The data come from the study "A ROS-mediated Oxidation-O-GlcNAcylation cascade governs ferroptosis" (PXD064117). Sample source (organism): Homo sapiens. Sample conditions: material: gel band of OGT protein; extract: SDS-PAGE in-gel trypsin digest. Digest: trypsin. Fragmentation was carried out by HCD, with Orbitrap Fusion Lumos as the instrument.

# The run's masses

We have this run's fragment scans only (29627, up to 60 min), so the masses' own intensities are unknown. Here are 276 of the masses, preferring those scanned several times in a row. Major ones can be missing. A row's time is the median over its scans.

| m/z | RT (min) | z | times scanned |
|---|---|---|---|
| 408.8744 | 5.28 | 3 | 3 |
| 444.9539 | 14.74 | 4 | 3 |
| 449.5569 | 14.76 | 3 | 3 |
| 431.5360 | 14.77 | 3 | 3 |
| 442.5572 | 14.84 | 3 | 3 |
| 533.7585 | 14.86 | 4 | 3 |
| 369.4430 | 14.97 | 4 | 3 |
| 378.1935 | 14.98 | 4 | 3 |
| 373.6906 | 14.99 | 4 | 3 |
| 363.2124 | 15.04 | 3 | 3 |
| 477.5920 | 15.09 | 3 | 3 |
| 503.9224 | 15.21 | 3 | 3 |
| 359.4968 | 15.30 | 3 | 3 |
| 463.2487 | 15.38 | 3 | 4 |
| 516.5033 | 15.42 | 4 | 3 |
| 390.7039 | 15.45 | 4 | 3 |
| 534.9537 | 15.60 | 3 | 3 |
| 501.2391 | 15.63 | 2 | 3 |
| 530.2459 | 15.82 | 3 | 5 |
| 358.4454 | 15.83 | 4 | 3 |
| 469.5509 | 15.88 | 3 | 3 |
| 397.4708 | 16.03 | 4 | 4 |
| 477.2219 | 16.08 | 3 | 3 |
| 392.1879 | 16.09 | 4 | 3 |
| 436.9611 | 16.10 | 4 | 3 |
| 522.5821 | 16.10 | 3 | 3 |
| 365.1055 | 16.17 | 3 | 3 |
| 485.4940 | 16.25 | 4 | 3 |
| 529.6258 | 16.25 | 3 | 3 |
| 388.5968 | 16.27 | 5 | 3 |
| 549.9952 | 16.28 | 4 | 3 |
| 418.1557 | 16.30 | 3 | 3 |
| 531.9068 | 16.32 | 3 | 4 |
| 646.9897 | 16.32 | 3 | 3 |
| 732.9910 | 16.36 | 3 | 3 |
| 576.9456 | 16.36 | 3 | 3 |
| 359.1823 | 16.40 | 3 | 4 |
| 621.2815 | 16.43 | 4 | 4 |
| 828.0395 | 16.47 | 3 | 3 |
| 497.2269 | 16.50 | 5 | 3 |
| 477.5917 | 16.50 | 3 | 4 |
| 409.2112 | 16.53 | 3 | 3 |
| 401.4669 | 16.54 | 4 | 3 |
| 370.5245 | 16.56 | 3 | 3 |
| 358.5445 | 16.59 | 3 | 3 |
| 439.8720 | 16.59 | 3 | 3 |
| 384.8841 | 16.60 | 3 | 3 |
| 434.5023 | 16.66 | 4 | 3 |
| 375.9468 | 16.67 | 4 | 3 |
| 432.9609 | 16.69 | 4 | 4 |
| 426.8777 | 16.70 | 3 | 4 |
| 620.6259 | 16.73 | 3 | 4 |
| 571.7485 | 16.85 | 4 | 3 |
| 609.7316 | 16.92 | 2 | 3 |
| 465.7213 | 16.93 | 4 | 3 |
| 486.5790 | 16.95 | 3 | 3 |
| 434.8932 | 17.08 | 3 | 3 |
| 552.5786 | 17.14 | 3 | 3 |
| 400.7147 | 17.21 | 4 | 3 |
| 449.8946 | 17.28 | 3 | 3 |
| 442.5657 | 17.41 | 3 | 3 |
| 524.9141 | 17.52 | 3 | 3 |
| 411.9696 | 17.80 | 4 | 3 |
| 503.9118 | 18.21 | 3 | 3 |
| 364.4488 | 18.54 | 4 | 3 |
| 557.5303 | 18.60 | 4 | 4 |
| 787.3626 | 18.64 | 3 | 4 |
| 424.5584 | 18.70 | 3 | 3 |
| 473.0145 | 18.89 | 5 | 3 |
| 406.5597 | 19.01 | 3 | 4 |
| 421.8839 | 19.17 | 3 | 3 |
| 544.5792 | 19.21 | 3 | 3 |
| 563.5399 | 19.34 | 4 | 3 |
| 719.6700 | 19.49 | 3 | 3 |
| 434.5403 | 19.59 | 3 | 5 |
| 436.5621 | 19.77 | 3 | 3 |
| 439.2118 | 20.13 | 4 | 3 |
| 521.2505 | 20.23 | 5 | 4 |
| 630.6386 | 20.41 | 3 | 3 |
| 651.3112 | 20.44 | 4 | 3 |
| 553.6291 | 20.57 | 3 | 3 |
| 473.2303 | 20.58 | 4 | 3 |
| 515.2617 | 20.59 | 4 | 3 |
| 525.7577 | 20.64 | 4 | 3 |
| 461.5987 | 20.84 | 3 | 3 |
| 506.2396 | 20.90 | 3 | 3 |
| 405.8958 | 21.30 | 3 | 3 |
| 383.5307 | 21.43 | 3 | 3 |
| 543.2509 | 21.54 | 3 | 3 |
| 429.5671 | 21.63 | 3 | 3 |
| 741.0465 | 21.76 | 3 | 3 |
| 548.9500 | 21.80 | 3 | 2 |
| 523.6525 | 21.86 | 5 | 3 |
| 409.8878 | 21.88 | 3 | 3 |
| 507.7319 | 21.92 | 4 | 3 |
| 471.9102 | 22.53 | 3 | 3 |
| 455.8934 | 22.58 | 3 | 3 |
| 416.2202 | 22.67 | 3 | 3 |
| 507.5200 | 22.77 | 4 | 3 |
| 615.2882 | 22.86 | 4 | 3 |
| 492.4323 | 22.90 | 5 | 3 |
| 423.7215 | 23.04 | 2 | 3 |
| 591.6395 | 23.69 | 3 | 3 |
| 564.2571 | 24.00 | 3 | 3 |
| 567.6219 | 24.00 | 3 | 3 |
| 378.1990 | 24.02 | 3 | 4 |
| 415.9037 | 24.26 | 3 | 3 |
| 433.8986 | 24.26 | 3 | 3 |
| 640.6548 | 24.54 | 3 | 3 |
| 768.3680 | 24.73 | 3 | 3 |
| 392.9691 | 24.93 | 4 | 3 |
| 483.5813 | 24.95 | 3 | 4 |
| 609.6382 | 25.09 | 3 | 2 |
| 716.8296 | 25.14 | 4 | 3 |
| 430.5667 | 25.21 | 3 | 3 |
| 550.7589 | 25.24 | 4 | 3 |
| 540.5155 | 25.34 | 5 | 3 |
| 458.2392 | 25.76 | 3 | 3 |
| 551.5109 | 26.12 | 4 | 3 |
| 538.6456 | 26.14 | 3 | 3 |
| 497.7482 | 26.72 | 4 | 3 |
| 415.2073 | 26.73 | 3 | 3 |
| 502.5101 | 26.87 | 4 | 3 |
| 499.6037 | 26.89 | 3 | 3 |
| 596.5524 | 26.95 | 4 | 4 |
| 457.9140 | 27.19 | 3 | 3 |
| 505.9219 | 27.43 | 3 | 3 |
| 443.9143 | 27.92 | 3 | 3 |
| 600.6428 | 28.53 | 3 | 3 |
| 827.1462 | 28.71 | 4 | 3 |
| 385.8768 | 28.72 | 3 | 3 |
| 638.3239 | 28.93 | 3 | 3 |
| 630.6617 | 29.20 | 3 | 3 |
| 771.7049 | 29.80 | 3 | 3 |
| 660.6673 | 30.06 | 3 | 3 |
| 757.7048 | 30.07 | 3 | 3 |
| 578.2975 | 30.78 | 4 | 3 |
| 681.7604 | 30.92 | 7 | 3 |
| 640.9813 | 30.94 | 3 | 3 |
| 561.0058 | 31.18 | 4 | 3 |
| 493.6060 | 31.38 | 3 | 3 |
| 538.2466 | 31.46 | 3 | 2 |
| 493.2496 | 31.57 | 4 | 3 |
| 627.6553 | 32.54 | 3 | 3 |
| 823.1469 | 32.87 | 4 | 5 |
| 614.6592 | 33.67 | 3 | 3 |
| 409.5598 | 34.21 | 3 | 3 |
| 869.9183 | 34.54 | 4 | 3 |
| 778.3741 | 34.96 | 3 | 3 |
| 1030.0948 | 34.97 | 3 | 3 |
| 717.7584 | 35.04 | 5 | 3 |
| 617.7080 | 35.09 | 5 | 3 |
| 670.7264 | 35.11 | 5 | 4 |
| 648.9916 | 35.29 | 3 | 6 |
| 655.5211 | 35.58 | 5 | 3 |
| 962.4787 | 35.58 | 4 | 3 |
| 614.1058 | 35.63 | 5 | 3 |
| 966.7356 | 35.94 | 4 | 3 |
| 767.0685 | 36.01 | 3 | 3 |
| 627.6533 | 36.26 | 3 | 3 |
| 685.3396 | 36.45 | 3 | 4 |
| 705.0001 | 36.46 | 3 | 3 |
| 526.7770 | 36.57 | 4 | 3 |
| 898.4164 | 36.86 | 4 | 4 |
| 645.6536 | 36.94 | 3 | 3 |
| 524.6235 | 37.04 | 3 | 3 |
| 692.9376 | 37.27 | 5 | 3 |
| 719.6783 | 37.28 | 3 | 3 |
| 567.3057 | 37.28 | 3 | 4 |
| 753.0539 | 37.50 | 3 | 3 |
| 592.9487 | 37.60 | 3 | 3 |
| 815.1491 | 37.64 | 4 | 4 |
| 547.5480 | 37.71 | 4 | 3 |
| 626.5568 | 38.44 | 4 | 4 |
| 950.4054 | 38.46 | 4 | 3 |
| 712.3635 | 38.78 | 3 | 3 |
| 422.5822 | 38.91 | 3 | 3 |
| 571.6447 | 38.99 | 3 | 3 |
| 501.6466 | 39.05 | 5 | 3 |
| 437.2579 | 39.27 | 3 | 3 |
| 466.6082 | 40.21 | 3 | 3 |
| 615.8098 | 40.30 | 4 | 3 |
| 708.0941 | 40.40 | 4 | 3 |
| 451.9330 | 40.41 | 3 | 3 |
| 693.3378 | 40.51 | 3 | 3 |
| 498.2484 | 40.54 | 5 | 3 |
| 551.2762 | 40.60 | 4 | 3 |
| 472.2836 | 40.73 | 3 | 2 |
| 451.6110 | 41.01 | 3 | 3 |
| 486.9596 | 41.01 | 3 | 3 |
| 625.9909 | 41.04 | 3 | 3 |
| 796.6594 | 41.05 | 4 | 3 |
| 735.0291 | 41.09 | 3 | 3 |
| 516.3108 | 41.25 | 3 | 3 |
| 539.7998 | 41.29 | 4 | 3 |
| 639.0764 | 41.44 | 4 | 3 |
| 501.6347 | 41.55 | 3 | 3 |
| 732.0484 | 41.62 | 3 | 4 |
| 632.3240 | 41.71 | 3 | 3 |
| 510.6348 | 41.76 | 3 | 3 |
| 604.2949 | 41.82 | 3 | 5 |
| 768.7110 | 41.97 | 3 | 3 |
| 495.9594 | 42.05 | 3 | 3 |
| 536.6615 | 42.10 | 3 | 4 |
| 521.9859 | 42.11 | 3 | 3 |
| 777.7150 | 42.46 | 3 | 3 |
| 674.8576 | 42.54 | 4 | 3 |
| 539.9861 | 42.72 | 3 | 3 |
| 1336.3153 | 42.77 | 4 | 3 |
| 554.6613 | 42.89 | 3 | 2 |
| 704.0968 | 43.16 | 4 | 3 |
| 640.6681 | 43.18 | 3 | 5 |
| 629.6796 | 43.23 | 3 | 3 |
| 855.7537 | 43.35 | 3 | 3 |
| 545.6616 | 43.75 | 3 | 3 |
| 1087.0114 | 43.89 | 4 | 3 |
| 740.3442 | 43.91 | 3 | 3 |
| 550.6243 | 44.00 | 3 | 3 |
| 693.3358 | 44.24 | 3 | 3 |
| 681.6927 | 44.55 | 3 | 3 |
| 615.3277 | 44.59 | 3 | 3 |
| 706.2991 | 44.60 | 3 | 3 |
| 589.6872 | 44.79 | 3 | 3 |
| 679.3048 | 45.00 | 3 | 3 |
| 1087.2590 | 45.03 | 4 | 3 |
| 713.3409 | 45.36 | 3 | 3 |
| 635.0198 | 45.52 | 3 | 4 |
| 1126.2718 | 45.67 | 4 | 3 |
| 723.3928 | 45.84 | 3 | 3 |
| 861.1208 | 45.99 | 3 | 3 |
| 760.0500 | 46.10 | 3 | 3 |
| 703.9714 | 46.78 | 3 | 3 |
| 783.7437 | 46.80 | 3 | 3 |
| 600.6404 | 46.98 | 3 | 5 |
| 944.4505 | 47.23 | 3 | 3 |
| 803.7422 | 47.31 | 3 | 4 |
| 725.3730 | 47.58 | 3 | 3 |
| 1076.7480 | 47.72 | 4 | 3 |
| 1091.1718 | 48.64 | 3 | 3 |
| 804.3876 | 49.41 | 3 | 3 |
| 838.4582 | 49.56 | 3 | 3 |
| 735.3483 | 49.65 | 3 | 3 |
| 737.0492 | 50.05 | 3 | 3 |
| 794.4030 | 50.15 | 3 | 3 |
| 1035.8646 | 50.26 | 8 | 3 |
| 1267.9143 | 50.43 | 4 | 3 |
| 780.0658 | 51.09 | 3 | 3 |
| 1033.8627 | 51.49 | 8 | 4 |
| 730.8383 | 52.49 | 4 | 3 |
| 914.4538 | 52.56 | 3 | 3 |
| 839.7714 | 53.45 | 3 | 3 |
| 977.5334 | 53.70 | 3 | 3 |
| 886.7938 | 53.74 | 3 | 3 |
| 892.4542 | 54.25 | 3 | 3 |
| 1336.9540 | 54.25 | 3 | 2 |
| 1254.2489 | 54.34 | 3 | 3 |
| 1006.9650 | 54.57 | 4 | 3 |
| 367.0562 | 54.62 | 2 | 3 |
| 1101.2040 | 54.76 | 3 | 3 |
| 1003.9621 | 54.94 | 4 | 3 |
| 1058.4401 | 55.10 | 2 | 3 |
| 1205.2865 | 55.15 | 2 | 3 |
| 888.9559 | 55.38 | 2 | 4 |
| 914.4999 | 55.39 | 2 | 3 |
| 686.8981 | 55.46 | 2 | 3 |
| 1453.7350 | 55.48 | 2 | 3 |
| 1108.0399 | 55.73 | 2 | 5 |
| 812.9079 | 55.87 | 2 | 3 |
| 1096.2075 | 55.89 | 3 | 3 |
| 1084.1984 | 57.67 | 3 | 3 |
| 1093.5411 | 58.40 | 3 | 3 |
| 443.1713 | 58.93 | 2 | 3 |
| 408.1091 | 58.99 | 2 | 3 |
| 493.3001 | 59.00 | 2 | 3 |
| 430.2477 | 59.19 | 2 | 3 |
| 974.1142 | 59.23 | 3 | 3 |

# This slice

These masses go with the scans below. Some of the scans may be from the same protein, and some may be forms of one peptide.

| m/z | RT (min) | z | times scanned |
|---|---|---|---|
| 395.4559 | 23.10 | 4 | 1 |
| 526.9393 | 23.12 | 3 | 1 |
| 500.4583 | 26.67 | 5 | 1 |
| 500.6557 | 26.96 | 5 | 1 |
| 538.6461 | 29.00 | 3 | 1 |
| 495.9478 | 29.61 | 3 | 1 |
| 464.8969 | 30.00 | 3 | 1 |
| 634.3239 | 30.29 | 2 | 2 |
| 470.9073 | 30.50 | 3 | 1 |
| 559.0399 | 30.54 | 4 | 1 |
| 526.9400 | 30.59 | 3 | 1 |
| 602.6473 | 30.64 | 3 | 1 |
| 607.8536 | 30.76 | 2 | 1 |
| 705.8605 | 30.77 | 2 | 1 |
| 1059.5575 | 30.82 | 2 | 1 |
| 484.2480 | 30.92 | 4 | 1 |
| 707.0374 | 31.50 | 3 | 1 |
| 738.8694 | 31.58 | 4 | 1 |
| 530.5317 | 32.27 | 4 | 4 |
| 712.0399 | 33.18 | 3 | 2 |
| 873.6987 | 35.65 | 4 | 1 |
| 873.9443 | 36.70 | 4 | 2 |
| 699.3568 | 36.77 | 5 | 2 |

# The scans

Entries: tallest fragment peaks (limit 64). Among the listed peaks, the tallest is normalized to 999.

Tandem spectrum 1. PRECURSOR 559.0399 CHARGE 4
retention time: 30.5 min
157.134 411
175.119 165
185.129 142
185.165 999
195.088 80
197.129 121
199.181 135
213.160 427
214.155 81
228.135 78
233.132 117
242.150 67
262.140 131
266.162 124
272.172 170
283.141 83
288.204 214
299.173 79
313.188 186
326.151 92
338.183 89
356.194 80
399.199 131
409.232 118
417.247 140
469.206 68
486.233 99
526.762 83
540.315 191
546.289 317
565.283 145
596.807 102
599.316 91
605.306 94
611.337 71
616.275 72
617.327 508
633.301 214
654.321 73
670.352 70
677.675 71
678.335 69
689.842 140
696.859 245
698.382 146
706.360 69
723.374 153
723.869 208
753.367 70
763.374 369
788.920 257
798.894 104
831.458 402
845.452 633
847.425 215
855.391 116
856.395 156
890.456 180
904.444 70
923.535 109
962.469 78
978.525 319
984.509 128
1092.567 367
Peaks accounted for: 262.140 is y2, 399.199 is y3, 599.316 is y5, 670.352 is y6, 984.509 is y9, 596.807 is y11++, 654.321 is y12++, 689.842 is y13++, 763.374 is y14++, 798.894 is y15++, 847.425 is y16++, 565.283 is y16+++, 904.444 is y17++, 185.129 is b2, 313.188 is b3, 540.315 is b5, 157.134 is a2, 283.141 is internal NPA, 299.173 is internal NLA, 338.183 is internal SIH, 356.194 is internal QIN
Suggested sequence: AIQINPAFADAHSNLASIHKD (firm)
Protein: UDP-N-acetylglucosamine--peptide N-acetylglucosaminyltransferase 110 kDa subunit (OGT, O15294)

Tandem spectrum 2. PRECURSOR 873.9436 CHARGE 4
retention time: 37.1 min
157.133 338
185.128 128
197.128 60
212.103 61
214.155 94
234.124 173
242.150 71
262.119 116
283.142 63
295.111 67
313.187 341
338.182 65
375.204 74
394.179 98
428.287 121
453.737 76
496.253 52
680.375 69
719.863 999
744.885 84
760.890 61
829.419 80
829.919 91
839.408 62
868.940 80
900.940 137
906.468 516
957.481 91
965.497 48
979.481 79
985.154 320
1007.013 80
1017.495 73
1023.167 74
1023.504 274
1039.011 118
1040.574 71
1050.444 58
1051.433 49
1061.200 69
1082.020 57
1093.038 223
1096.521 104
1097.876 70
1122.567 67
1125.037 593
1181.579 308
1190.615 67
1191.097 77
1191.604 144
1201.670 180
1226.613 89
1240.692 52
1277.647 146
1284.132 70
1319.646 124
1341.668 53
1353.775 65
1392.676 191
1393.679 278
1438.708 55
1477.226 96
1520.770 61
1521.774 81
Relative to scan 1, this peptide measures about 1259.61 Da heavier. Shared peaks include that scan's b2 and b3. Moved by the same mass, divided by the ion's charge: that scan's y11++ to 1226.613 (y23++ here), y12++ to 1284.132 (y24++ here), y13++ to 1319.646 (y25++ here), y16++ to 1477.226 (y28++ here), y16+++ to 985.154 (y28+++ here).
Peaks accounted for: 338.182 is y2, 496.253 is y4, 680.375 is y6, 906.468 is y8, 453.737 is y8++, 1190.615 is y11, 1277.647 is y12, 1392.676 is y13, 1520.770 is y14, 760.890 is y14++, 829.419 is y15++, 1122.567 is y21++, 1191.097 is y22++, 1226.613 is y23++, 1284.132 is y24++, 1319.646 is y25++, 1477.226 is y28++, 985.154 is y28+++, 1023.167 is y29+++, 185.128 is b2, 313.187 is b3, 157.133 is a2, 283.142 is internal NPA, 829.919 is y15++ M+1, 1191.604 is y22++ M+1, 1393.679 is y13 M+1, 1521.774 is y14 M+1
Suggested sequence: AIQINPAFADAHSN(deam)LASIHKDSGNIPEAIASYR (fair)
Protein: UDP-N-acetylglucosamine--peptide N-acetylglucosaminyltransferase 110 kDa subunit (OGT, O15294), if the peptide is right

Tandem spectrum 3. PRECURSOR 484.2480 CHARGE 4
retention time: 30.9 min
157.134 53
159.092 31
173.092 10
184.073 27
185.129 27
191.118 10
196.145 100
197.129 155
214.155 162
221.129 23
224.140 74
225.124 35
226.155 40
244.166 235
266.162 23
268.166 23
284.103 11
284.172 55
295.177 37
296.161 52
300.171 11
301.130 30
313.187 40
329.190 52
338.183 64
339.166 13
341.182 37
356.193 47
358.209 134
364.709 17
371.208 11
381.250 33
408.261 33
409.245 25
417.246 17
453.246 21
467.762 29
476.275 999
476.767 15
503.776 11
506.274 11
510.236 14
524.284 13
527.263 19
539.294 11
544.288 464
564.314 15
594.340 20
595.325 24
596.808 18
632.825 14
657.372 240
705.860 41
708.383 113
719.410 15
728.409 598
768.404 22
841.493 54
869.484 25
Peaks accounted for: 284.172 is y2, 869.484 is y8, 503.776 is y9++, 539.294 is y10++, 596.808 is y11++, 705.860 is y13++, 356.193 is b3, 453.246 is b4, 524.284 is b5, 266.162 is y2-H2O, 224.140 is b2-H2O, 225.124 is b2-NH3, 338.183 is b3-H2O, 339.166 is b3-NH3, 506.274 is b5-H2O, 214.155 is a2
Suggested sequence: QINPAFADAHSNLASIHK (good)
Protein: UDP-N-acetylglucosamine--peptide N-acetylglucosaminyltransferase 110 kDa subunit (OGT, O15294)

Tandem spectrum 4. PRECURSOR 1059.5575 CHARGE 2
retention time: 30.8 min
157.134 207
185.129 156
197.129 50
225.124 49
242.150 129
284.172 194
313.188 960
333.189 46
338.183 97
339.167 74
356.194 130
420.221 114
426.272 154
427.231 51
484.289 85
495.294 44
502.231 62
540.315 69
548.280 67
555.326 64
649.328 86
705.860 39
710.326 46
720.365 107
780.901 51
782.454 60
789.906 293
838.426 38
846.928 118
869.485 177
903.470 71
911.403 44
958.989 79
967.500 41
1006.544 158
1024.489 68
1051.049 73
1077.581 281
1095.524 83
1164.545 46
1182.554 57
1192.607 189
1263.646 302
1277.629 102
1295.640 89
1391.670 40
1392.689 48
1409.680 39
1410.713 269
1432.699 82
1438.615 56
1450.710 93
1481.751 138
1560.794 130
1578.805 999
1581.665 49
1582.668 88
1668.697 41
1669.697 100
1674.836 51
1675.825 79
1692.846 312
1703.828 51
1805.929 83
Compared with scan 1, the neutral mass is about 115.03 Da lighter. Recurring here: that scan's b2, b3 and b5. Moved by the same mass, divided by the ion's charge: scan 1's y3 to 284.172 (y2 here), y5 to 484.289 (y4 here), y6 to 555.326 (y5 here), y9 to 869.485 (y8 here), y14++ to 705.860 (y13++ here).
Peaks accounted for: 284.172 is y2, 484.289 is y4, 555.326 is y5, 782.454 is y7, 869.485 is y8, 1006.544 is y9, 1077.581 is y10, 1192.607 is y11, 1263.646 is y12, 1410.713 is y13, 705.860 is y13++, 1481.751 is y14, 1578.805 is y15, 789.906 is y15++, 1692.846 is y16, 846.928 is y16++, 1805.929 is y17, 903.470 is y17++, 967.500 is y18++, 185.129 is b2, 313.188 is b3, 426.272 is b4, 540.315 is b5, 1450.710 is b14, 1560.794 is y15-H2O, 780.901 is y15-H2O++, 1674.836 is y16-H2O, 1675.825 is y16-NH3, 958.989 is y18-NH3++, 1432.699 is b14-H2O, 157.134 is a2, 1051.049 is parent-NH3++, 242.150 is internal IQ, 338.183 is internal SIH, 356.194 is internal QIN, 502.231 is internal PAFAD
Suggested sequence: AIQINPAFADAHSNLASIHK (firm)
Protein: UDP-N-acetylglucosamine--peptide N-acetylglucosaminyltransferase 110 kDa subunit (OGT, O15294)

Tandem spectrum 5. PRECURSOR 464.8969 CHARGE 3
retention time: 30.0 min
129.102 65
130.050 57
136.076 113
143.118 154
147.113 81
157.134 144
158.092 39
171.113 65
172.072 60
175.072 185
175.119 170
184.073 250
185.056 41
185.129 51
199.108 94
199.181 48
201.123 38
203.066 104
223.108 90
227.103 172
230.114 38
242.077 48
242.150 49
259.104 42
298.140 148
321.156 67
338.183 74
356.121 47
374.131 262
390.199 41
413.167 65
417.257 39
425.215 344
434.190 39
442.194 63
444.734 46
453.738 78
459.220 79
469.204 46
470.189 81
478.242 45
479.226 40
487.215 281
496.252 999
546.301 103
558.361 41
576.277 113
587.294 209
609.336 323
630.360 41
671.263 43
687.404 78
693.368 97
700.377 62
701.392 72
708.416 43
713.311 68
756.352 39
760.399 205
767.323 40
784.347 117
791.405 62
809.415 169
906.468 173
Peaks accounted for: 175.119 is y1, 338.183 is y2, 425.215 is y3, 496.252 is y4, 609.336 is y5, 809.415 is y7, 906.468 is y8, 453.738 is y8++, 203.066 is b2, 374.131 is b4, 487.215 is b5, 713.311 is b7, 784.347 is b8, 158.092 is y1-NH3, 321.156 is y2-NH3, 478.242 is y4-H2O, 479.226 is y4-NH3, 791.405 is y7-H2O, 444.734 is y8-H2O++, 587.294 is y11-NH3++, 185.056 is b2-H2O, 242.077 is b3-H2O, 356.121 is b4-H2O, 469.204 is b5-H2O, 470.189 is b5-NH3, 767.323 is b8-NH3, 175.072 is a2, 756.352 is a8, 459.220 is parent-NH3+++, 157.134 is internal AI-CO, 172.072 is internal GN, 185.129 is internal AI, 199.108 is internal PE-CO, 227.103 is internal PE, 259.104 is internal SGN, 298.140 is internal PEA, 136.076 is immonium Y
Suggested sequence: DSGNIPEAIASYR (firm)
Protein: UDP-N-acetylglucosamine--peptide N-acetylglucosaminyltransferase 110 kDa subunit (OGT, O15294)
Probable co-eluting peptide: GIALWGGEK [z=2] - 147.113 is y1, 171.113 is b2, 242.150 is b3, 390.199 is y4, 576.277 is y5, 760.399 is y7

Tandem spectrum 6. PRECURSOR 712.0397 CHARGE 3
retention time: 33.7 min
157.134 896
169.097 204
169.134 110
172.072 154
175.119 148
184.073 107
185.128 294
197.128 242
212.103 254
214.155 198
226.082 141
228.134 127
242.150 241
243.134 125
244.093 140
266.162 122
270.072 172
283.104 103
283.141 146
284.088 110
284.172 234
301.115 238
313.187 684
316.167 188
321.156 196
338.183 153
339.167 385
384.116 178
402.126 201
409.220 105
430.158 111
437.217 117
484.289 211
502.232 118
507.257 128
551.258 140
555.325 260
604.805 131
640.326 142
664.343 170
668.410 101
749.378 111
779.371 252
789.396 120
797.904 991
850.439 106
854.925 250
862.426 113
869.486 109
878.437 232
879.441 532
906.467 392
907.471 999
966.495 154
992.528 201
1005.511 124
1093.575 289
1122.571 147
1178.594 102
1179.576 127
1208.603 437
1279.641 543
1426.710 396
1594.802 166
Against scan 4, this peptide measures about 16.00 Da heavier. Recurring here: scan 4's b2, b3, y2, y4, y5 and y8. Shifted by that mass: that scan's y10 to 1093.575, y11 to 1208.603, y12 to 1279.641, y13 to 1426.710, y15 to 1594.802.
Peaks accounted for: 284.172 is y2, 484.289 is y4, 555.325 is y5, 668.410 is y6, 869.486 is y8, 1093.575 is y10, 1208.603 is y11, 604.805 is y11++, 1279.641 is y12, 640.326 is y12++, 1426.710 is y13, 749.378 is y14++, 1594.802 is y15, 797.904 is y15++, 854.925 is y16++, 185.128 is b2, 313.187 is b3, 266.162 is y2-H2O, 1005.511 is y9-NH3, 789.396 is y15-NH3++, 966.495 is y18-H2O++, 157.134 is a2, 169.097 is internal PA, 212.103 is internal NP, 214.155 is internal IQ-CO, 228.134 is internal IN, 242.150 is internal IQ, 283.141 is internal NPA, 316.167 is internal PAF, 338.183 is internal SIH, 409.220 is internal ASIH, 502.232 is internal PAFAD
Suggested sequence: AIQINPAFADAH(ox)SNLASIHK (fair)
Protein: UDP-N-acetylglucosamine--peptide N-acetylglucosaminyltransferase 110 kDa subunit (OGT, O15294), if the peptide is right

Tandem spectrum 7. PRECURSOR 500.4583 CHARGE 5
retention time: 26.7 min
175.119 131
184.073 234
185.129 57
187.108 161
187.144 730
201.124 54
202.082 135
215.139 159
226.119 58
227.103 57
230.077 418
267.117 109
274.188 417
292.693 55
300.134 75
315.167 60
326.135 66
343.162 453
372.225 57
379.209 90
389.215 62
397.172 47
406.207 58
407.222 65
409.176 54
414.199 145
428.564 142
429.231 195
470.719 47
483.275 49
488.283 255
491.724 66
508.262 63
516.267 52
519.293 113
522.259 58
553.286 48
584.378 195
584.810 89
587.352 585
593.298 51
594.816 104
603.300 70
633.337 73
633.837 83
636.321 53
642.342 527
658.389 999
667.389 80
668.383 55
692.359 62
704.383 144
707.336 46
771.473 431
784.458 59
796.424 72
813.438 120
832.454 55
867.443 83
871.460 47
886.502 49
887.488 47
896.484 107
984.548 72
Peaks accounted for: 175.119 is y1, 379.209 is y3, 516.267 is y4, 603.300 is y5, 813.438 is y7, 407.222 is y7++, 667.389 is b6, 508.262 is b13+++
Suggested sequence: NRLPSVHPHHSM(ox)LYPLSHGFR (good)
Protein: UDP-N-acetylglucosamine--peptide N-acetylglucosaminyltransferase 110 kDa subunit (OGT, O15294)
Probable co-eluting peptide: NDLAVVDVR [z=2] - 230.077 is b2, 274.188 is y2, 343.162 is b3, 389.215 is y3, 414.199 is b4, 488.283 is y4, 587.352 is y5, 658.389 is y6, 771.473 is y7, 886.502 is y8

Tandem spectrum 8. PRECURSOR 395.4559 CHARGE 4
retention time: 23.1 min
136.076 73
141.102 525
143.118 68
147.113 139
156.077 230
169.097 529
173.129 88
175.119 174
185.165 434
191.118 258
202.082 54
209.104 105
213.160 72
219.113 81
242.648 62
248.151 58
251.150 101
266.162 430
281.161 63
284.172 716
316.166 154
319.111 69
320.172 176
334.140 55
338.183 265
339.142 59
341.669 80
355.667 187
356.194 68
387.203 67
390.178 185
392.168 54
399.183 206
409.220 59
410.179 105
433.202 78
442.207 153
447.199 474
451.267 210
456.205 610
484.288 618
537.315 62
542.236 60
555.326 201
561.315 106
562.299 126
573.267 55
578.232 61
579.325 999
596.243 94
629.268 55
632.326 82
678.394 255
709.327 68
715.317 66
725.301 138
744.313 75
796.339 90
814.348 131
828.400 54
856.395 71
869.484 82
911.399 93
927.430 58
Relative to scan 4, this peptide measures about 539.31 Da lighter. The peaks in common include that scan's y2, y4, y5 and y8. Shifted by that mass: that scan's b14 to 911.399 (b9 here).
Peaks accounted for: 147.113 is y1, 284.172 is y2, 484.288 is y4, 242.648 is y4++, 555.326 is y5, 869.484 is y8, 632.326 is y12++, 169.097 is b2, 316.166 is b3, 387.203 is b4, 573.267 is b6, 355.667 is b7++, 399.183 is b8++, 911.399 is b9, 456.205 is b9++, 266.162 is y2-H2O, 537.315 is y5-H2O, 390.178 is b8-H2O++, 447.199 is b9-H2O++, 141.102 is a2, 191.118 is internal AF-CO, 202.082 is internal SN, 209.104 is internal AH, 219.113 is internal AF, 251.150 is internal IH, 320.172 is internal SIH-H2O, 334.140 is internal FAD, 338.183 is internal SIH, 339.142 is internal HSN, 409.220 is internal ASIH, 410.179 is internal AHSN
Suggested sequence: PAFADAHSNLASIHK (firm)
Protein: UDP-N-acetylglucosamine--peptide N-acetylglucosaminyltransferase 110 kDa subunit (OGT, O15294)

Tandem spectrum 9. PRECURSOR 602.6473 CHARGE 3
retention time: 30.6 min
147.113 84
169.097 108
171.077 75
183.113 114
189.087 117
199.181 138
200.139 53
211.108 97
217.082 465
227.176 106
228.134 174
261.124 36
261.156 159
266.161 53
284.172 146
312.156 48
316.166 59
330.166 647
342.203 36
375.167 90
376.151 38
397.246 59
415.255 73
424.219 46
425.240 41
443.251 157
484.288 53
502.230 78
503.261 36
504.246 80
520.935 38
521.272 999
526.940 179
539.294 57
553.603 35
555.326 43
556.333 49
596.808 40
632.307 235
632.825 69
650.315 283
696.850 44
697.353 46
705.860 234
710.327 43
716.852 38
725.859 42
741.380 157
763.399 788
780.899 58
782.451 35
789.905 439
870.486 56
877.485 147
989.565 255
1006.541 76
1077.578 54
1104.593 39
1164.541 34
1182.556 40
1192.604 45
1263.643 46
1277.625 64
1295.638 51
Relative to scan 3, the neutral mass is about 128.04 Da lighter. The peaks in common include that scan's y2, y10++, y11++ and y13++.
Peaks accounted for: 147.113 is y1, 284.172 is y2, 484.288 is y4, 555.326 is y5, 782.451 is y7, 1006.541 is y9, 1077.578 is y10, 539.294 is y10++, 1192.604 is y11, 596.808 is y11++, 1263.643 is y12, 705.860 is y13++, 741.380 is y14++, 789.905 is y15++, 526.940 is y15+++, 228.134 is b2, 266.161 is y2-H2O, 696.850 is y13-H2O++, 697.353 is y13-NH3++, 780.899 is y15-H2O++, 211.108 is b2-NH3, 200.139 is a2, 316.166 is internal PAF, 502.230 is internal PAFAD
Suggested sequence: INPAFADAHSNLASIHK (firm)
Protein: UDP-N-acetylglucosamine--peptide N-acetylglucosaminyltransferase 110 kDa subunit (OGT, O15294)

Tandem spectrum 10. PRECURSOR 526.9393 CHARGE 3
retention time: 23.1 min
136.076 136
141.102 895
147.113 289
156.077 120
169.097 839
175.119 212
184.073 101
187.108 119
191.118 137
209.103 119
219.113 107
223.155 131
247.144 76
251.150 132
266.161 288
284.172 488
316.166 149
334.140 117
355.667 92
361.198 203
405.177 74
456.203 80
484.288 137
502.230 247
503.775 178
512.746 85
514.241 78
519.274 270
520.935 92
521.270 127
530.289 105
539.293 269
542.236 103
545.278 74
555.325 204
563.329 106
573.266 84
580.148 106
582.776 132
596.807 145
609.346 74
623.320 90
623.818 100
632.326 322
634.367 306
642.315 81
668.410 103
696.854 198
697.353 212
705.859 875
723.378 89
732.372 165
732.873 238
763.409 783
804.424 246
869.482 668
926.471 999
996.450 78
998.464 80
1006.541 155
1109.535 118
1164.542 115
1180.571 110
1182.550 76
The same neutral mass as scan 8, in a different charge state and at about the same time. The peaks in common include scan 8's b7++, b9++, y1, y2, y4, y5, y8 and y12++.
Peaks accounted for: 147.113 is y1, 284.172 is y2, 484.288 is y4, 555.325 is y5, 668.410 is y6, 869.482 is y8, 1006.541 is y9, 503.775 is y9++, 539.293 is y10++, 596.807 is y11++, 632.326 is y12++, 705.859 is y13++, 169.097 is b2, 316.166 is b3, 502.230 is b5, 573.266 is b6, 355.667 is b7++, 456.203 is b9++, 512.746 is b10++, 1182.550 is b12, 266.161 is y2-H2O, 530.289 is y10-H2O++, 623.320 is y12-H2O++, 623.818 is y12-NH3++, 696.854 is y13-H2O++, 697.353 is y13-NH3++, 732.372 is y14-H2O++, 1164.542 is b12-H2O, 582.776 is b12-H2O++, 141.102 is a2, 520.935 is parent-H2O+++, 191.118 is internal AF-CO, 209.103 is internal AH, 219.113 is internal AF, 223.155 is internal IH-CO, 251.150 is internal IH, 334.140 is internal FAD, 405.177 is internal AFAD, 521.270 is parent-H2O+++ M+1, 732.873 is y14-H2O++ M+1
Suggested sequence: PAFADAHSNLASIHK (firm)
Protein: UDP-N-acetylglucosamine--peptide N-acetylglucosaminyltransferase 110 kDa subunit (OGT, O15294)

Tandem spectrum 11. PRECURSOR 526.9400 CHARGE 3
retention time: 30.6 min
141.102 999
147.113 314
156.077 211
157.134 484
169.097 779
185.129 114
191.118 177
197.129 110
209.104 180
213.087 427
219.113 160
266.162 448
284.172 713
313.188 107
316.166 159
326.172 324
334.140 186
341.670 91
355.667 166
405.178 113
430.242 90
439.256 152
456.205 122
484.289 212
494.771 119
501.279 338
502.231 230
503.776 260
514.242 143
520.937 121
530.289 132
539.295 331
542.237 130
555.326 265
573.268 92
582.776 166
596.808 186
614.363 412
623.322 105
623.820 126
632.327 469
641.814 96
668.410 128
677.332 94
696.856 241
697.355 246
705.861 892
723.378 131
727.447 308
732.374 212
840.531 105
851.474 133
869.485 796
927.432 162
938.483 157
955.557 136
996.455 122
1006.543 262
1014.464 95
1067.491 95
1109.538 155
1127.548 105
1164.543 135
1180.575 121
The same precursor as scan 10, but 7 min later. Shared peaks include scan 10's y6, y8, y9, y9++, y10++, y11++, y12++ and y13++.
Peaks accounted for: 147.113 is y1, 284.172 is y2, 484.289 is y4, 555.326 is y5, 668.410 is y6, 869.485 is y8, 1006.543 is y9, 503.776 is y9++, 539.295 is y10++, 596.808 is y11++, 632.327 is y12++, 705.861 is y13++, 169.097 is b2, 316.166 is b3, 502.231 is b5, 573.268 is b6, 355.667 is b7++, 456.205 is b9++, 266.162 is y2-H2O, 851.474 is y8-H2O, 494.771 is y9-H2O++, 530.289 is y10-H2O++, 623.322 is y12-H2O++, 696.856 is y13-H2O++, 732.374 is y14-H2O++, 1164.543 is b12-H2O, 582.776 is b12-H2O++, 141.102 is a2, 520.937 is parent-H2O+++, 157.134 is internal LA-CO, 185.129 is internal LA, 191.118 is internal AF-CO, 209.104 is internal AH, 219.113 is internal AF, 334.140 is internal FAD, 405.178 is internal AFAD, 623.820 is y12-H2O++ M+1, 697.355 is y13-H2O++ M+1
Suggested sequence: PAFADAHSNLASIHK (firm)
Protein: UDP-N-acetylglucosamine--peptide N-acetylglucosaminyltransferase 110 kDa subunit (OGT, O15294)

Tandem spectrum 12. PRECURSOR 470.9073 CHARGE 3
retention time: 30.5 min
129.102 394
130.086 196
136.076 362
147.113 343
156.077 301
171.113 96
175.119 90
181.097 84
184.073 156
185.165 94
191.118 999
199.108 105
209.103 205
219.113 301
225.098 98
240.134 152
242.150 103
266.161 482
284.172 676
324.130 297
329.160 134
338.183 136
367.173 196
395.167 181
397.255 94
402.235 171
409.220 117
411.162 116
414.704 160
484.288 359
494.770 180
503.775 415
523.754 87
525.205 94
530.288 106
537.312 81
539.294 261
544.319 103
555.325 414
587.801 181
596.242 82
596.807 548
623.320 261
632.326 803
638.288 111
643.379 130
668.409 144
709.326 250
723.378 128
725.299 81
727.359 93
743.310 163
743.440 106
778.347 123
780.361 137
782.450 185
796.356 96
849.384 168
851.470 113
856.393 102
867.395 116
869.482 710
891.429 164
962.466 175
Against scan 8, the neutral mass is about 168.09 Da lighter. Recurring here: scan 8's y1, y2, y4, y5, y8 and y12++. Moved by the same mass: scan 8's b4 to 219.113 (b2 here), b9 to 743.310 (b7 here).
Peaks accounted for: 147.113 is y1, 284.172 is y2, 397.255 is y3, 484.288 is y4, 555.325 is y5, 668.409 is y6, 782.450 is y7, 869.482 is y8, 503.775 is y9++, 539.294 is y10++, 596.807 is y11++, 632.326 is y12++, 219.113 is b2, 743.310 is b7, 856.393 is b8, 129.102 is y1-H2O, 130.086 is y1-NH3, 266.161 is y2-H2O, 537.312 is y5-H2O, 851.470 is y8-H2O, 494.770 is y9-H2O++, 530.288 is y10-H2O++, 587.801 is y11-H2O++, 623.320 is y12-H2O++, 725.299 is b7-H2O, 191.118 is a2, 209.103 is internal AH, 225.098 is internal HS, 324.130 is internal DAH, 338.183 is internal SIH, 395.167 is internal ADAH, 409.220 is internal ASIH, 411.162 is internal DAHS
Suggested sequence: FADAHSNLASIHK (firm)
Protein: UDP-N-acetylglucosamine--peptide N-acetylglucosaminyltransferase 110 kDa subunit (OGT, O15294)

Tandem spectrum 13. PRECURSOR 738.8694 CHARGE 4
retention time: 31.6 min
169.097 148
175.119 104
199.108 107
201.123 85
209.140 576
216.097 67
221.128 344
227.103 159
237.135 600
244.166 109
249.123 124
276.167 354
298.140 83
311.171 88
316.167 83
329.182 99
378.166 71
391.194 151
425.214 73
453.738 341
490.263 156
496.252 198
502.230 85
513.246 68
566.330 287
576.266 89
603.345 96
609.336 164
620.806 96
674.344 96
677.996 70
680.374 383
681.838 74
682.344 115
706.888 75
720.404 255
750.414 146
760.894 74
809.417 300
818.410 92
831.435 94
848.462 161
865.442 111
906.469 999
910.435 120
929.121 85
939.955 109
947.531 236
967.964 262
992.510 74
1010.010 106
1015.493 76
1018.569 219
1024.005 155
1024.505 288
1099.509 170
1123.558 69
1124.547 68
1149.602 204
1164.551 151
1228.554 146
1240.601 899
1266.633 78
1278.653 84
Against scan 11, this peptide measures about 1373.65 Da heavier. Shared peaks include that scan's b2, b3 and b5.
Peaks accounted for: 175.119 is y1, 425.214 is y3, 496.252 is y4, 609.336 is y5, 680.374 is y6, 809.417 is y7, 906.469 is y8, 453.738 is y8++, 760.894 is y14++, 169.097 is b2, 316.167 is b3, 502.230 is b5, 910.435 is b18++, 1024.005 is b20++, 1164.551 is b12-H2O, 1015.493 is b20-NH3++, 298.140 is internal PEA, 1024.505 is b20++ M+1
Suggested sequence: PAFADAHSNLASIHKDSGNIPEAIASYR (good)
Protein: UDP-N-acetylglucosamine--peptide N-acetylglucosaminyltransferase 110 kDa subunit (OGT, O15294)

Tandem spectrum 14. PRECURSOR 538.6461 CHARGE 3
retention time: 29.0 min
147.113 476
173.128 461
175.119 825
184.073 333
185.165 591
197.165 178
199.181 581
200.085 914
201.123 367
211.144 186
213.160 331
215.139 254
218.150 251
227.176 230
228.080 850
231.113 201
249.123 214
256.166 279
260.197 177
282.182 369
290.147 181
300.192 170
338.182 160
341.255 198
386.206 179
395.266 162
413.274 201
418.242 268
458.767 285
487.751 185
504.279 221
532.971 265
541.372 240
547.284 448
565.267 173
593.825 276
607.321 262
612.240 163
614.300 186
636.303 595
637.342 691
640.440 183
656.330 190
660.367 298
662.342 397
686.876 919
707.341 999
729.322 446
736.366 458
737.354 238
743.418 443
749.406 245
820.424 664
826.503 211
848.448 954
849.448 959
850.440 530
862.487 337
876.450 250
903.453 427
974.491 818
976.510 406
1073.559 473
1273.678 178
Peaks accounted for: 175.119 is y1, 290.147 is y2, 418.242 is y3, 547.284 is y4, 660.367 is y5, 903.453 is y7, 974.491 is y8, 487.751 is y8++, 1073.559 is y9, 593.825 is y10++, 1273.678 is y11, 637.342 is y11++, 686.876 is y12++, 743.418 is y13++, 341.255 is b3, 541.372 is b5, 640.440 is b6, 826.503 is b8, 386.206 is y6-NH3++, 532.971 is parent-NH3+++, 282.182 is internal LVS-H2O, 300.192 is internal LVS, 413.274 is internal LVSI
Suggested sequence: KLVSIVADQLEKN(deam)R (firm)
Protein: UDP-N-acetylglucosamine--peptide N-acetylglucosaminyltransferase 110 kDa subunit (OGT, O15294)

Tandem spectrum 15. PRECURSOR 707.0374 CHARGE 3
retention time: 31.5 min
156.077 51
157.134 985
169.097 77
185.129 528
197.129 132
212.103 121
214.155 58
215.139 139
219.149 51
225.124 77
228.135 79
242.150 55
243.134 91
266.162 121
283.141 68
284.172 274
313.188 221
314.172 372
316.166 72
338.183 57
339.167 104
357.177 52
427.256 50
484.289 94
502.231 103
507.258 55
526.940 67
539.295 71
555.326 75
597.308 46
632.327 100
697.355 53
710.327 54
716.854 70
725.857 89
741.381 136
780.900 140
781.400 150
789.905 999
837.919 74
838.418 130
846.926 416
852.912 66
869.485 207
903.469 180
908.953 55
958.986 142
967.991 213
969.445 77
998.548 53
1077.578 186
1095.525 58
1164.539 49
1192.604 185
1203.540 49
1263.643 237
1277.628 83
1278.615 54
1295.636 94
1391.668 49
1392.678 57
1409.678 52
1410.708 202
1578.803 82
Against scan 4, this peptide measures about 0.99 Da heavier. The peaks in common include scan 4's y10, y11, y12, y13, y15, y15++, y16++ and y17++. Moved by the same mass, divided by the ion's charge: scan 4's b3 to 314.172, b4 to 427.256, y18++ to 967.991.
Peaks accounted for: 284.172 is y2, 484.289 is y4, 555.326 is y5, 869.485 is y8, 1077.578 is y10, 539.295 is y10++, 1192.604 is y11, 1263.643 is y12, 632.327 is y12++, 1410.708 is y13, 741.381 is y14++, 1578.803 is y15, 789.905 is y15++, 846.926 is y16++, 903.469 is y17++, 967.991 is y18++, 185.129 is b2, 314.172 is b3, 427.256 is b4, 266.162 is y2-H2O, 780.900 is y15-H2O++, 781.400 is y15-NH3++, 837.919 is y16-H2O++, 838.418 is y16-NH3++, 958.986 is y18-H2O++, 157.134 is a2, 169.097 is internal PA, 212.103 is internal NP, 215.139 is internal IQ(deam)-CO, 228.135 is internal IN, 243.134 is internal IQ(deam), 283.141 is internal NPA, 316.166 is internal PAF, 338.183 is internal SIH, 357.177 is internal Q(deam)IN, 502.231 is internal PAFAD
Suggested sequence: AIQ(deam)INPAFADAHSNLASIHK (firm)
Protein: UDP-N-acetylglucosamine--peptide N-acetylglucosaminyltransferase 110 kDa subunit (OGT, O15294)

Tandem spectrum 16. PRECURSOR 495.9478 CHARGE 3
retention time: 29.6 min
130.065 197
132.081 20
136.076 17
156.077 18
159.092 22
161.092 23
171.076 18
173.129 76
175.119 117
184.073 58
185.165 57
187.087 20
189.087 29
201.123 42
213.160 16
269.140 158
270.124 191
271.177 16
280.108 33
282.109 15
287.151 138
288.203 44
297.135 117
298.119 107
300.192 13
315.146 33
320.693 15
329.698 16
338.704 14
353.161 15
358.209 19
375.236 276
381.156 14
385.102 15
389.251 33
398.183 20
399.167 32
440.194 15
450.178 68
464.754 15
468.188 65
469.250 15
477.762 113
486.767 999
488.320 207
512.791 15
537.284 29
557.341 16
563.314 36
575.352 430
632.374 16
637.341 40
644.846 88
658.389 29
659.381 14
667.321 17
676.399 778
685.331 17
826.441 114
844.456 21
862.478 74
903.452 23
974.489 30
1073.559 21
Peaks accounted for: 175.119 is y1, 659.381 is y5, 903.452 is y7, 974.489 is y8, 1073.559 is y9, 537.284 is y9++, 637.341 is y11++, 213.160 is b2, 300.192 is b3, 185.165 is a2
Suggested sequence: LVSIVADQ(deam)LEKNR (tentative) or LVSIVADQLEKN(deam)R (speculative)
Protein: UDP-N-acetylglucosamine--peptide N-acetylglucosaminyltransferase 110 kDa subunit (OGT, O15294), if the peptide is right

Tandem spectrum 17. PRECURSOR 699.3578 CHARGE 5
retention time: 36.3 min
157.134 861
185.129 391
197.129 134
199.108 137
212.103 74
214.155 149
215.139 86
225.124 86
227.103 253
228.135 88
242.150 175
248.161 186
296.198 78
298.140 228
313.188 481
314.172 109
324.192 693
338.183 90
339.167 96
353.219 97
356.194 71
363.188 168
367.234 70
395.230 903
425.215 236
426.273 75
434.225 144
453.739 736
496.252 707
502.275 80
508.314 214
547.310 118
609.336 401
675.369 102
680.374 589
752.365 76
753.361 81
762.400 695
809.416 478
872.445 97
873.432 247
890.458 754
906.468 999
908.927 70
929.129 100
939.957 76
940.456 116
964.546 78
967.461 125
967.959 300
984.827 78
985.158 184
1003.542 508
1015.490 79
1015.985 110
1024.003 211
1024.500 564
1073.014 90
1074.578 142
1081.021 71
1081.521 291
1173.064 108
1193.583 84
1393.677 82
Peaks accounted for: 338.183 is y2, 425.215 is y3, 496.252 is y4, 609.336 is y5, 680.374 is y6, 809.416 is y7, 906.468 is y8, 453.739 is y8++, 929.129 is y26+++, 985.158 is y28+++, 185.129 is b2, 313.188 is b3, 426.273 is b4, 157.134 is a2, 199.108 is internal PE-CO, 212.103 is internal NP, 214.155 is internal IQ-CO, 227.103 is internal PE, 228.135 is internal IN, 242.150 is internal IQ, 298.140 is internal PEA, 314.172 is internal EAI, 356.194 is internal QIN
Suggested sequence: AIQINPAFADAHSNLASIHKDSGN(deam)IPEAIASYR (speculative) or AIQINPAFADAHSN(deam)LASIHKDSGNIPEAIASYR (speculative) or AIQIN(deam)PAFADAHSNLASIHKDSGNIPEAIASYR (speculative) or AIQINPAFADAHSNLASIHKDSGNIPEAIASYR via the M+1 peak (speculative)
Protein: UDP-N-acetylglucosamine--peptide N-acetylglucosaminyltransferase 110 kDa subunit (OGT, O15294), if the peptide is right

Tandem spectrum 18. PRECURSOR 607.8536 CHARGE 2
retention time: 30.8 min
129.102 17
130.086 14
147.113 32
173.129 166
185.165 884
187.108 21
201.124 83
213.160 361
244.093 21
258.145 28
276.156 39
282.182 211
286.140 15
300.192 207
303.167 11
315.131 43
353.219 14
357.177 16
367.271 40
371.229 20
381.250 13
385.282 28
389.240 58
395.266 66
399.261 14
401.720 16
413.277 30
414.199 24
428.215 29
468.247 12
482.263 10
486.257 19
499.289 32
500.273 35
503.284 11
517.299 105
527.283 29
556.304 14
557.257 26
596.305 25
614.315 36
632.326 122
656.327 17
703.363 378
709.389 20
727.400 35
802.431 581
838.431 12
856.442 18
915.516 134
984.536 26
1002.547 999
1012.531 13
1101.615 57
Peaks accounted for: 147.113 is y1, 276.156 is y2, 389.240 is y3, 517.299 is y4, 632.326 is y5, 703.363 is y6, 802.431 is y7, 401.720 is y7++, 915.516 is y8, 1002.547 is y9, 1101.615 is y10, 213.160 is b2, 300.192 is b3, 413.277 is b4, 129.102 is y1-H2O, 130.086 is y1-NH3, 258.145 is y2-H2O, 371.229 is y3-H2O, 499.289 is y4-H2O, 500.273 is y4-NH3, 614.315 is y5-H2O, 984.536 is y9-H2O, 282.182 is b3-H2O, 395.266 is b4-H2O, 185.165 is a2, 385.282 is a4, 173.129 is internal SI-CO, 187.108 is internal VS, 201.124 is internal SI, 244.093 is internal DQ, 286.140 is internal VAD, 315.131 is internal ADQ, 357.177 is internal DQL, 399.261 is internal VSIV, 414.199 is internal VADQ, 428.215 is internal ADQL
Suggested sequence: LVSIVADQLEK (firm)
Protein: UDP-N-acetylglucosamine--peptide N-acetylglucosaminyltransferase 110 kDa subunit (OGT, O15294)

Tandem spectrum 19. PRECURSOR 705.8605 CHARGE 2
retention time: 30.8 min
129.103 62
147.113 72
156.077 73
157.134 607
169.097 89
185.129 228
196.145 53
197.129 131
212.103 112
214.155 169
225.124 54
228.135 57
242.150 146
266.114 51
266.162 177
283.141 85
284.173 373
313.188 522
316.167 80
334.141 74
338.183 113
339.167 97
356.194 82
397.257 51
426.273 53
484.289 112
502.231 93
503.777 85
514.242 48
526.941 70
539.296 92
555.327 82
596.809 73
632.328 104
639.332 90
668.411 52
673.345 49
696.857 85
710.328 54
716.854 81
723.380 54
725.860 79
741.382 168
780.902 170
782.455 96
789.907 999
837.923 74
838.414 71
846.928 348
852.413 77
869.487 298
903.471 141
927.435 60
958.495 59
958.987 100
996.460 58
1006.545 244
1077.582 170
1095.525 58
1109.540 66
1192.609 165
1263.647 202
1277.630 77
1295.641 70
The same neutral mass as scan 12, at another charge and at about the same time. The peaks in common include scan 12's y5, y6, y7, y8, y9++, y10++, y11++ and y12++.
Peaks accounted for: 147.113 is y1, 284.173 is y2, 397.257 is y3, 484.289 is y4, 555.327 is y5, 668.411 is y6, 782.455 is y7, 869.487 is y8, 1006.545 is y9, 503.777 is y9++, 1077.582 is y10, 539.296 is y10++, 1192.609 is y11, 596.809 is y11++, 1263.647 is y12, 632.328 is y12++, 334.141 is b3, 927.435 is b9, 129.103 is y1-H2O, 266.162 is y2-H2O, 996.460 is b10-H2O, 1109.540 is b11-H2O, 696.857 is parent-H2O++, 338.183 is internal SIH
Suggested sequence: FADAHSNLASIHK (firm)
Protein: UDP-N-acetylglucosamine--peptide N-acetylglucosaminyltransferase 110 kDa subunit (OGT, O15294)

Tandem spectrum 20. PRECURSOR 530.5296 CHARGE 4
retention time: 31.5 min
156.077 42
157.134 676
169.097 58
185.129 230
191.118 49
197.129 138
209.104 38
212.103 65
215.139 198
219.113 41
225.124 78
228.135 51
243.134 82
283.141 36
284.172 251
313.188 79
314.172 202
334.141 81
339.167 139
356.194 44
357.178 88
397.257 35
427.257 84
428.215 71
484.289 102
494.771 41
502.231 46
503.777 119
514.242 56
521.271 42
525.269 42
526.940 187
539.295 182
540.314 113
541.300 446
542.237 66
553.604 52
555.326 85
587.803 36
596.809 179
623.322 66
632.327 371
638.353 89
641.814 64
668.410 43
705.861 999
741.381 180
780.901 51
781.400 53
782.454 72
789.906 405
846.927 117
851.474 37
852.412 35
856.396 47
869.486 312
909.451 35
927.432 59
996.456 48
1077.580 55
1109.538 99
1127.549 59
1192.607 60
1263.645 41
The same neutral mass as scan 15, in a different charge state and at about the same time. Recurring here: scan 15's y10, y10++, y11, y12, y12++, y14++, y15++ and y16++.
Peaks accounted for: 284.172 is y2, 397.257 is y3, 484.289 is y4, 555.326 is y5, 668.410 is y6, 782.454 is y7, 869.486 is y8, 503.777 is y9++, 1077.580 is y10, 539.295 is y10++, 1192.607 is y11, 596.809 is y11++, 1263.645 is y12, 632.327 is y12++, 705.861 is y13++, 741.381 is y14++, 789.906 is y15++, 526.940 is y15+++, 846.927 is y16++, 185.129 is b2, 314.172 is b3, 427.257 is b4, 541.300 is b5, 638.353 is b6, 851.474 is y8-H2O, 494.771 is y9-H2O++, 587.803 is y11-H2O++, 623.322 is y12-H2O++, 780.901 is y15-H2O++, 781.400 is y15-NH3++, 157.134 is a2, 169.097 is internal PA, 191.118 is internal AF-CO, 209.104 is internal AH, 212.103 is internal NP, 215.139 is internal IQ(deam)-CO, 219.113 is internal AF, 228.135 is internal IN, 243.134 is internal IQ(deam), 283.141 is internal NPA, 334.141 is internal FAD, 357.178 is internal Q(deam)IN, 502.231 is internal PAFAD
Suggested sequence: AIQ(deam)INPAFADAHSNLASIHK (good)
Protein: UDP-N-acetylglucosamine--peptide N-acetylglucosaminyltransferase 110 kDa subunit (OGT, O15294)

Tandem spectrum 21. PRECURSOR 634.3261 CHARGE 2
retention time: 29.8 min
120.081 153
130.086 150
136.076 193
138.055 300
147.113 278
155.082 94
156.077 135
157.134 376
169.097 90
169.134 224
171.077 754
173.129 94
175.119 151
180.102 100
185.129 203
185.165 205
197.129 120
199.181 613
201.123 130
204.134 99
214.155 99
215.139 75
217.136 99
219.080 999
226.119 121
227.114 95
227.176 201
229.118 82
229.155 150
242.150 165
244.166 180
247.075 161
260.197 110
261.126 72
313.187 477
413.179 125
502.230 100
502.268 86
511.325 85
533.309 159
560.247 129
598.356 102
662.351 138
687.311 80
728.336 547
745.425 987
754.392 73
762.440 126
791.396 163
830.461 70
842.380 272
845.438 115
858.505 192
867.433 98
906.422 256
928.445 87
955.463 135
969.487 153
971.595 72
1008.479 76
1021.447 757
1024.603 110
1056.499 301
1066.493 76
Against scan 4, this peptide measures about 850.46 Da lighter. The peaks in common include scan 4's b2 and b3. Shifted by that mass: that scan's y9 to 156.077 (y1 here), y10 to 227.114 (y2 here), y12 to 413.179 (y4 here), y13 to 560.247 (y5 here), y15 to 728.336 (y7 here).
Peaks accounted for: 156.077 is y1, 227.114 is y2, 413.179 is y4, 560.247 is y5, 728.336 is y7, 842.380 is y8, 955.463 is y9, 185.129 is b2, 313.187 is b3, 1066.493 is y10-NH3, 157.134 is a2, 502.230 is internal PAFAD, 120.081 is immonium F
Suggested sequence: AIQINPAFADAH (firm)
Protein: UDP-N-acetylglucosamine--peptide N-acetylglucosaminyltransferase 110 kDa subunit (OGT, O15294)

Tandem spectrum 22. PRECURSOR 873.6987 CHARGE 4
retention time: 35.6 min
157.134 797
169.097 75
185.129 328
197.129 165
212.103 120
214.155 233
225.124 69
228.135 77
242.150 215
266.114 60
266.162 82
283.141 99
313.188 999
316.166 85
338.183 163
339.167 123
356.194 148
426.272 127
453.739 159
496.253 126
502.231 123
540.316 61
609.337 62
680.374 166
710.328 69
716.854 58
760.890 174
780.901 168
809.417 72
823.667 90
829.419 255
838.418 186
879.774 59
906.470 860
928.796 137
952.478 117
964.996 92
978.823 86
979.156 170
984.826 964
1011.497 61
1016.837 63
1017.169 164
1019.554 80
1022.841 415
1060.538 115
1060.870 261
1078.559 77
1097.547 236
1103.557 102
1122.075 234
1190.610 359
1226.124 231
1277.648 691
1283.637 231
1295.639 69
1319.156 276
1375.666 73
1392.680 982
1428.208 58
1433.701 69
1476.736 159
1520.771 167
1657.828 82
Compared with scan 13, this peptide measures about 539.32 Da heavier. Shared peaks include that scan's y4, y5, y6, y7, y8, y8++ and y14++.
Peaks accounted for: 338.183 is y2, 496.253 is y4, 609.337 is y5, 680.374 is y6, 809.417 is y7, 906.470 is y8, 453.739 is y8++, 1019.554 is y9, 1190.610 is y11, 1277.648 is y12, 1392.680 is y13, 1520.771 is y14, 760.890 is y14++, 1657.828 is y15, 829.419 is y15++, 964.996 is y18++, 1078.559 is y20++, 1122.075 is y21++, 1226.124 is y23++, 1283.637 is y24++, 1319.156 is y25++, 879.774 is y25+++, 928.796 is y26+++, 1428.208 is y27++, 952.478 is y27+++, 1476.736 is y28++, 984.826 is y28+++, 1022.841 is y29+++, 1060.538 is y30+++, 185.129 is b2, 313.188 is b3, 426.272 is b4, 540.316 is b5, 716.854 is b14-H2O++, 157.134 is a2, 169.097 is internal PA, 212.103 is internal NP, 214.155 is internal IQ-CO, 228.135 is internal IN, 242.150 is internal IQ, 266.162 is internal HK, 283.141 is internal NPA, 316.166 is internal PAF, 356.194 is internal QIN, 502.231 is internal PAFAD, 1060.870 is y30+++ M+1
Suggested sequence: AIQINPAFADAHSNLASIHKDSGNIPEAIASYR (firm)
Protein: UDP-N-acetylglucosamine--peptide N-acetylglucosaminyltransferase 110 kDa subunit (OGT, O15294)

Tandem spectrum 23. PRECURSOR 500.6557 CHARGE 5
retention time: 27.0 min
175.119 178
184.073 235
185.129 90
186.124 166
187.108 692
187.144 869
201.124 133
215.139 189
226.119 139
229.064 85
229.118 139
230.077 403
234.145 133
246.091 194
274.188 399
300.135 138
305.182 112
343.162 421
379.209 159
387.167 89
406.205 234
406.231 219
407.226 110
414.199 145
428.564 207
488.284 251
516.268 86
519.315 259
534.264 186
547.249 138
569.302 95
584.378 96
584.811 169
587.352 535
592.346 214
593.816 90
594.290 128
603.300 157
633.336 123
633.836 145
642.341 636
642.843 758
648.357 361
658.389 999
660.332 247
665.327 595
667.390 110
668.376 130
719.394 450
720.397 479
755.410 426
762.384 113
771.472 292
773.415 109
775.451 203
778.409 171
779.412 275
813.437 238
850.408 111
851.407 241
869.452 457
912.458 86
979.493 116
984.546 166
Compared with scan 7, the neutral mass is about 0.99 Da heavier. Recurring here: scan 7's y1, y3, y4, y5, y7 and y7++. Shifted by that mass: that scan's b6 to 668.376.
Peaks accounted for: 175.119 is y1, 379.209 is y3, 516.268 is y4, 603.300 is y5, 813.437 is y7, 407.226 is y7++, 569.302 is b5, 668.376 is b6, 762.384 is b13++
Suggested sequence: N(deam)RLPSVHPHHSM(ox)LYPLSHGFR (fair)
Protein: UDP-N-acetylglucosamine--peptide N-acetylglucosaminyltransferase 110 kDa subunit (OGT, O15294), if the peptide is right

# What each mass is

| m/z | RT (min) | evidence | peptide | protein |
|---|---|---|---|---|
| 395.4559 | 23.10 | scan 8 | PAFADAHSNLASIHK | OGT |
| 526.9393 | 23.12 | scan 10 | PAFADAHSNLASIHK | OGT |
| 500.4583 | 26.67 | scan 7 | NRLPSVHPHHSM(ox)LYPLSHGFR | OGT |
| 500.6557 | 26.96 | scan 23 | N(deam)RLPSVHPHHSM(ox)LYPLSHGFR (uncertain) | OGT, if the peptide is right |
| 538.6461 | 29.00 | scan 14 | KLVSIVADQLEKN(deam)R | OGT |
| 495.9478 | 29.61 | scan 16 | LVSIVADQ(deam)LEKNR (only a guess) | OGT, if the peptide is right |
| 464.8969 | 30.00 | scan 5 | DSGNIPEAIASYR | OGT |
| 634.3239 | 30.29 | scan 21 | AIQINPAFADAH | OGT |
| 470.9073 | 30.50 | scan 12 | FADAHSNLASIHK | OGT |
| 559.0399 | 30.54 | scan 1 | AIQINPAFADAHSNLASIHKD | OGT |
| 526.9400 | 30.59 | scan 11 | PAFADAHSNLASIHK | OGT |
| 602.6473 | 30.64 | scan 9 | INPAFADAHSNLASIHK | OGT |
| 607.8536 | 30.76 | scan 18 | LVSIVADQLEK | OGT |
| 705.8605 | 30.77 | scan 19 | FADAHSNLASIHK | OGT |
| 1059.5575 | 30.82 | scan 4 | AIQINPAFADAHSNLASIHK | OGT |
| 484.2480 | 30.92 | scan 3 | QINPAFADAHSNLASIHK | OGT |
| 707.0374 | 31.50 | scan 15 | AIQ(deam)INPAFADAHSNLASIHK | OGT |
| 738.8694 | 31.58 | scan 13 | PAFADAHSNLASIHKDSGNIPEAIASYR | OGT |
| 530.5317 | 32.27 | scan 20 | AIQ(deam)INPAFADAHSNLASIHK | OGT |
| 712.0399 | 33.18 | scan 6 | AIQINPAFADAH(ox)SNLASIHK (uncertain) | OGT, if the peptide is right |
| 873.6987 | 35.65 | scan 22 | AIQINPAFADAHSNLASIHKDSGNIPEAIASYR | OGT |
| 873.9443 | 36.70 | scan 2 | AIQINPAFADAHSN(deam)LASIHKDSGNIPEAIASYR (uncertain) | OGT, if the peptide is right |
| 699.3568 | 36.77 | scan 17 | AIQINPAFADAHSNLASIHKDSGN(deam)IPEAIASYR (only a guess) | OGT, if the peptide is right |

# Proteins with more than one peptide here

- Scans 1, 3, 4, 5, 7, 8, 9, 10, 11, 12, 13, 14, 15, 18, 19, 20, 21 and 22: 13 peptides of UDP-N-acetylglucosamine--peptide N-acetylglucosaminyltransferase 110 kDa subunit (OGT, O15294). These scans cover residues 421-453 and 488-520 of its 1046 residues. Scans 2, 6, 16, 17 and 23 may belong here too.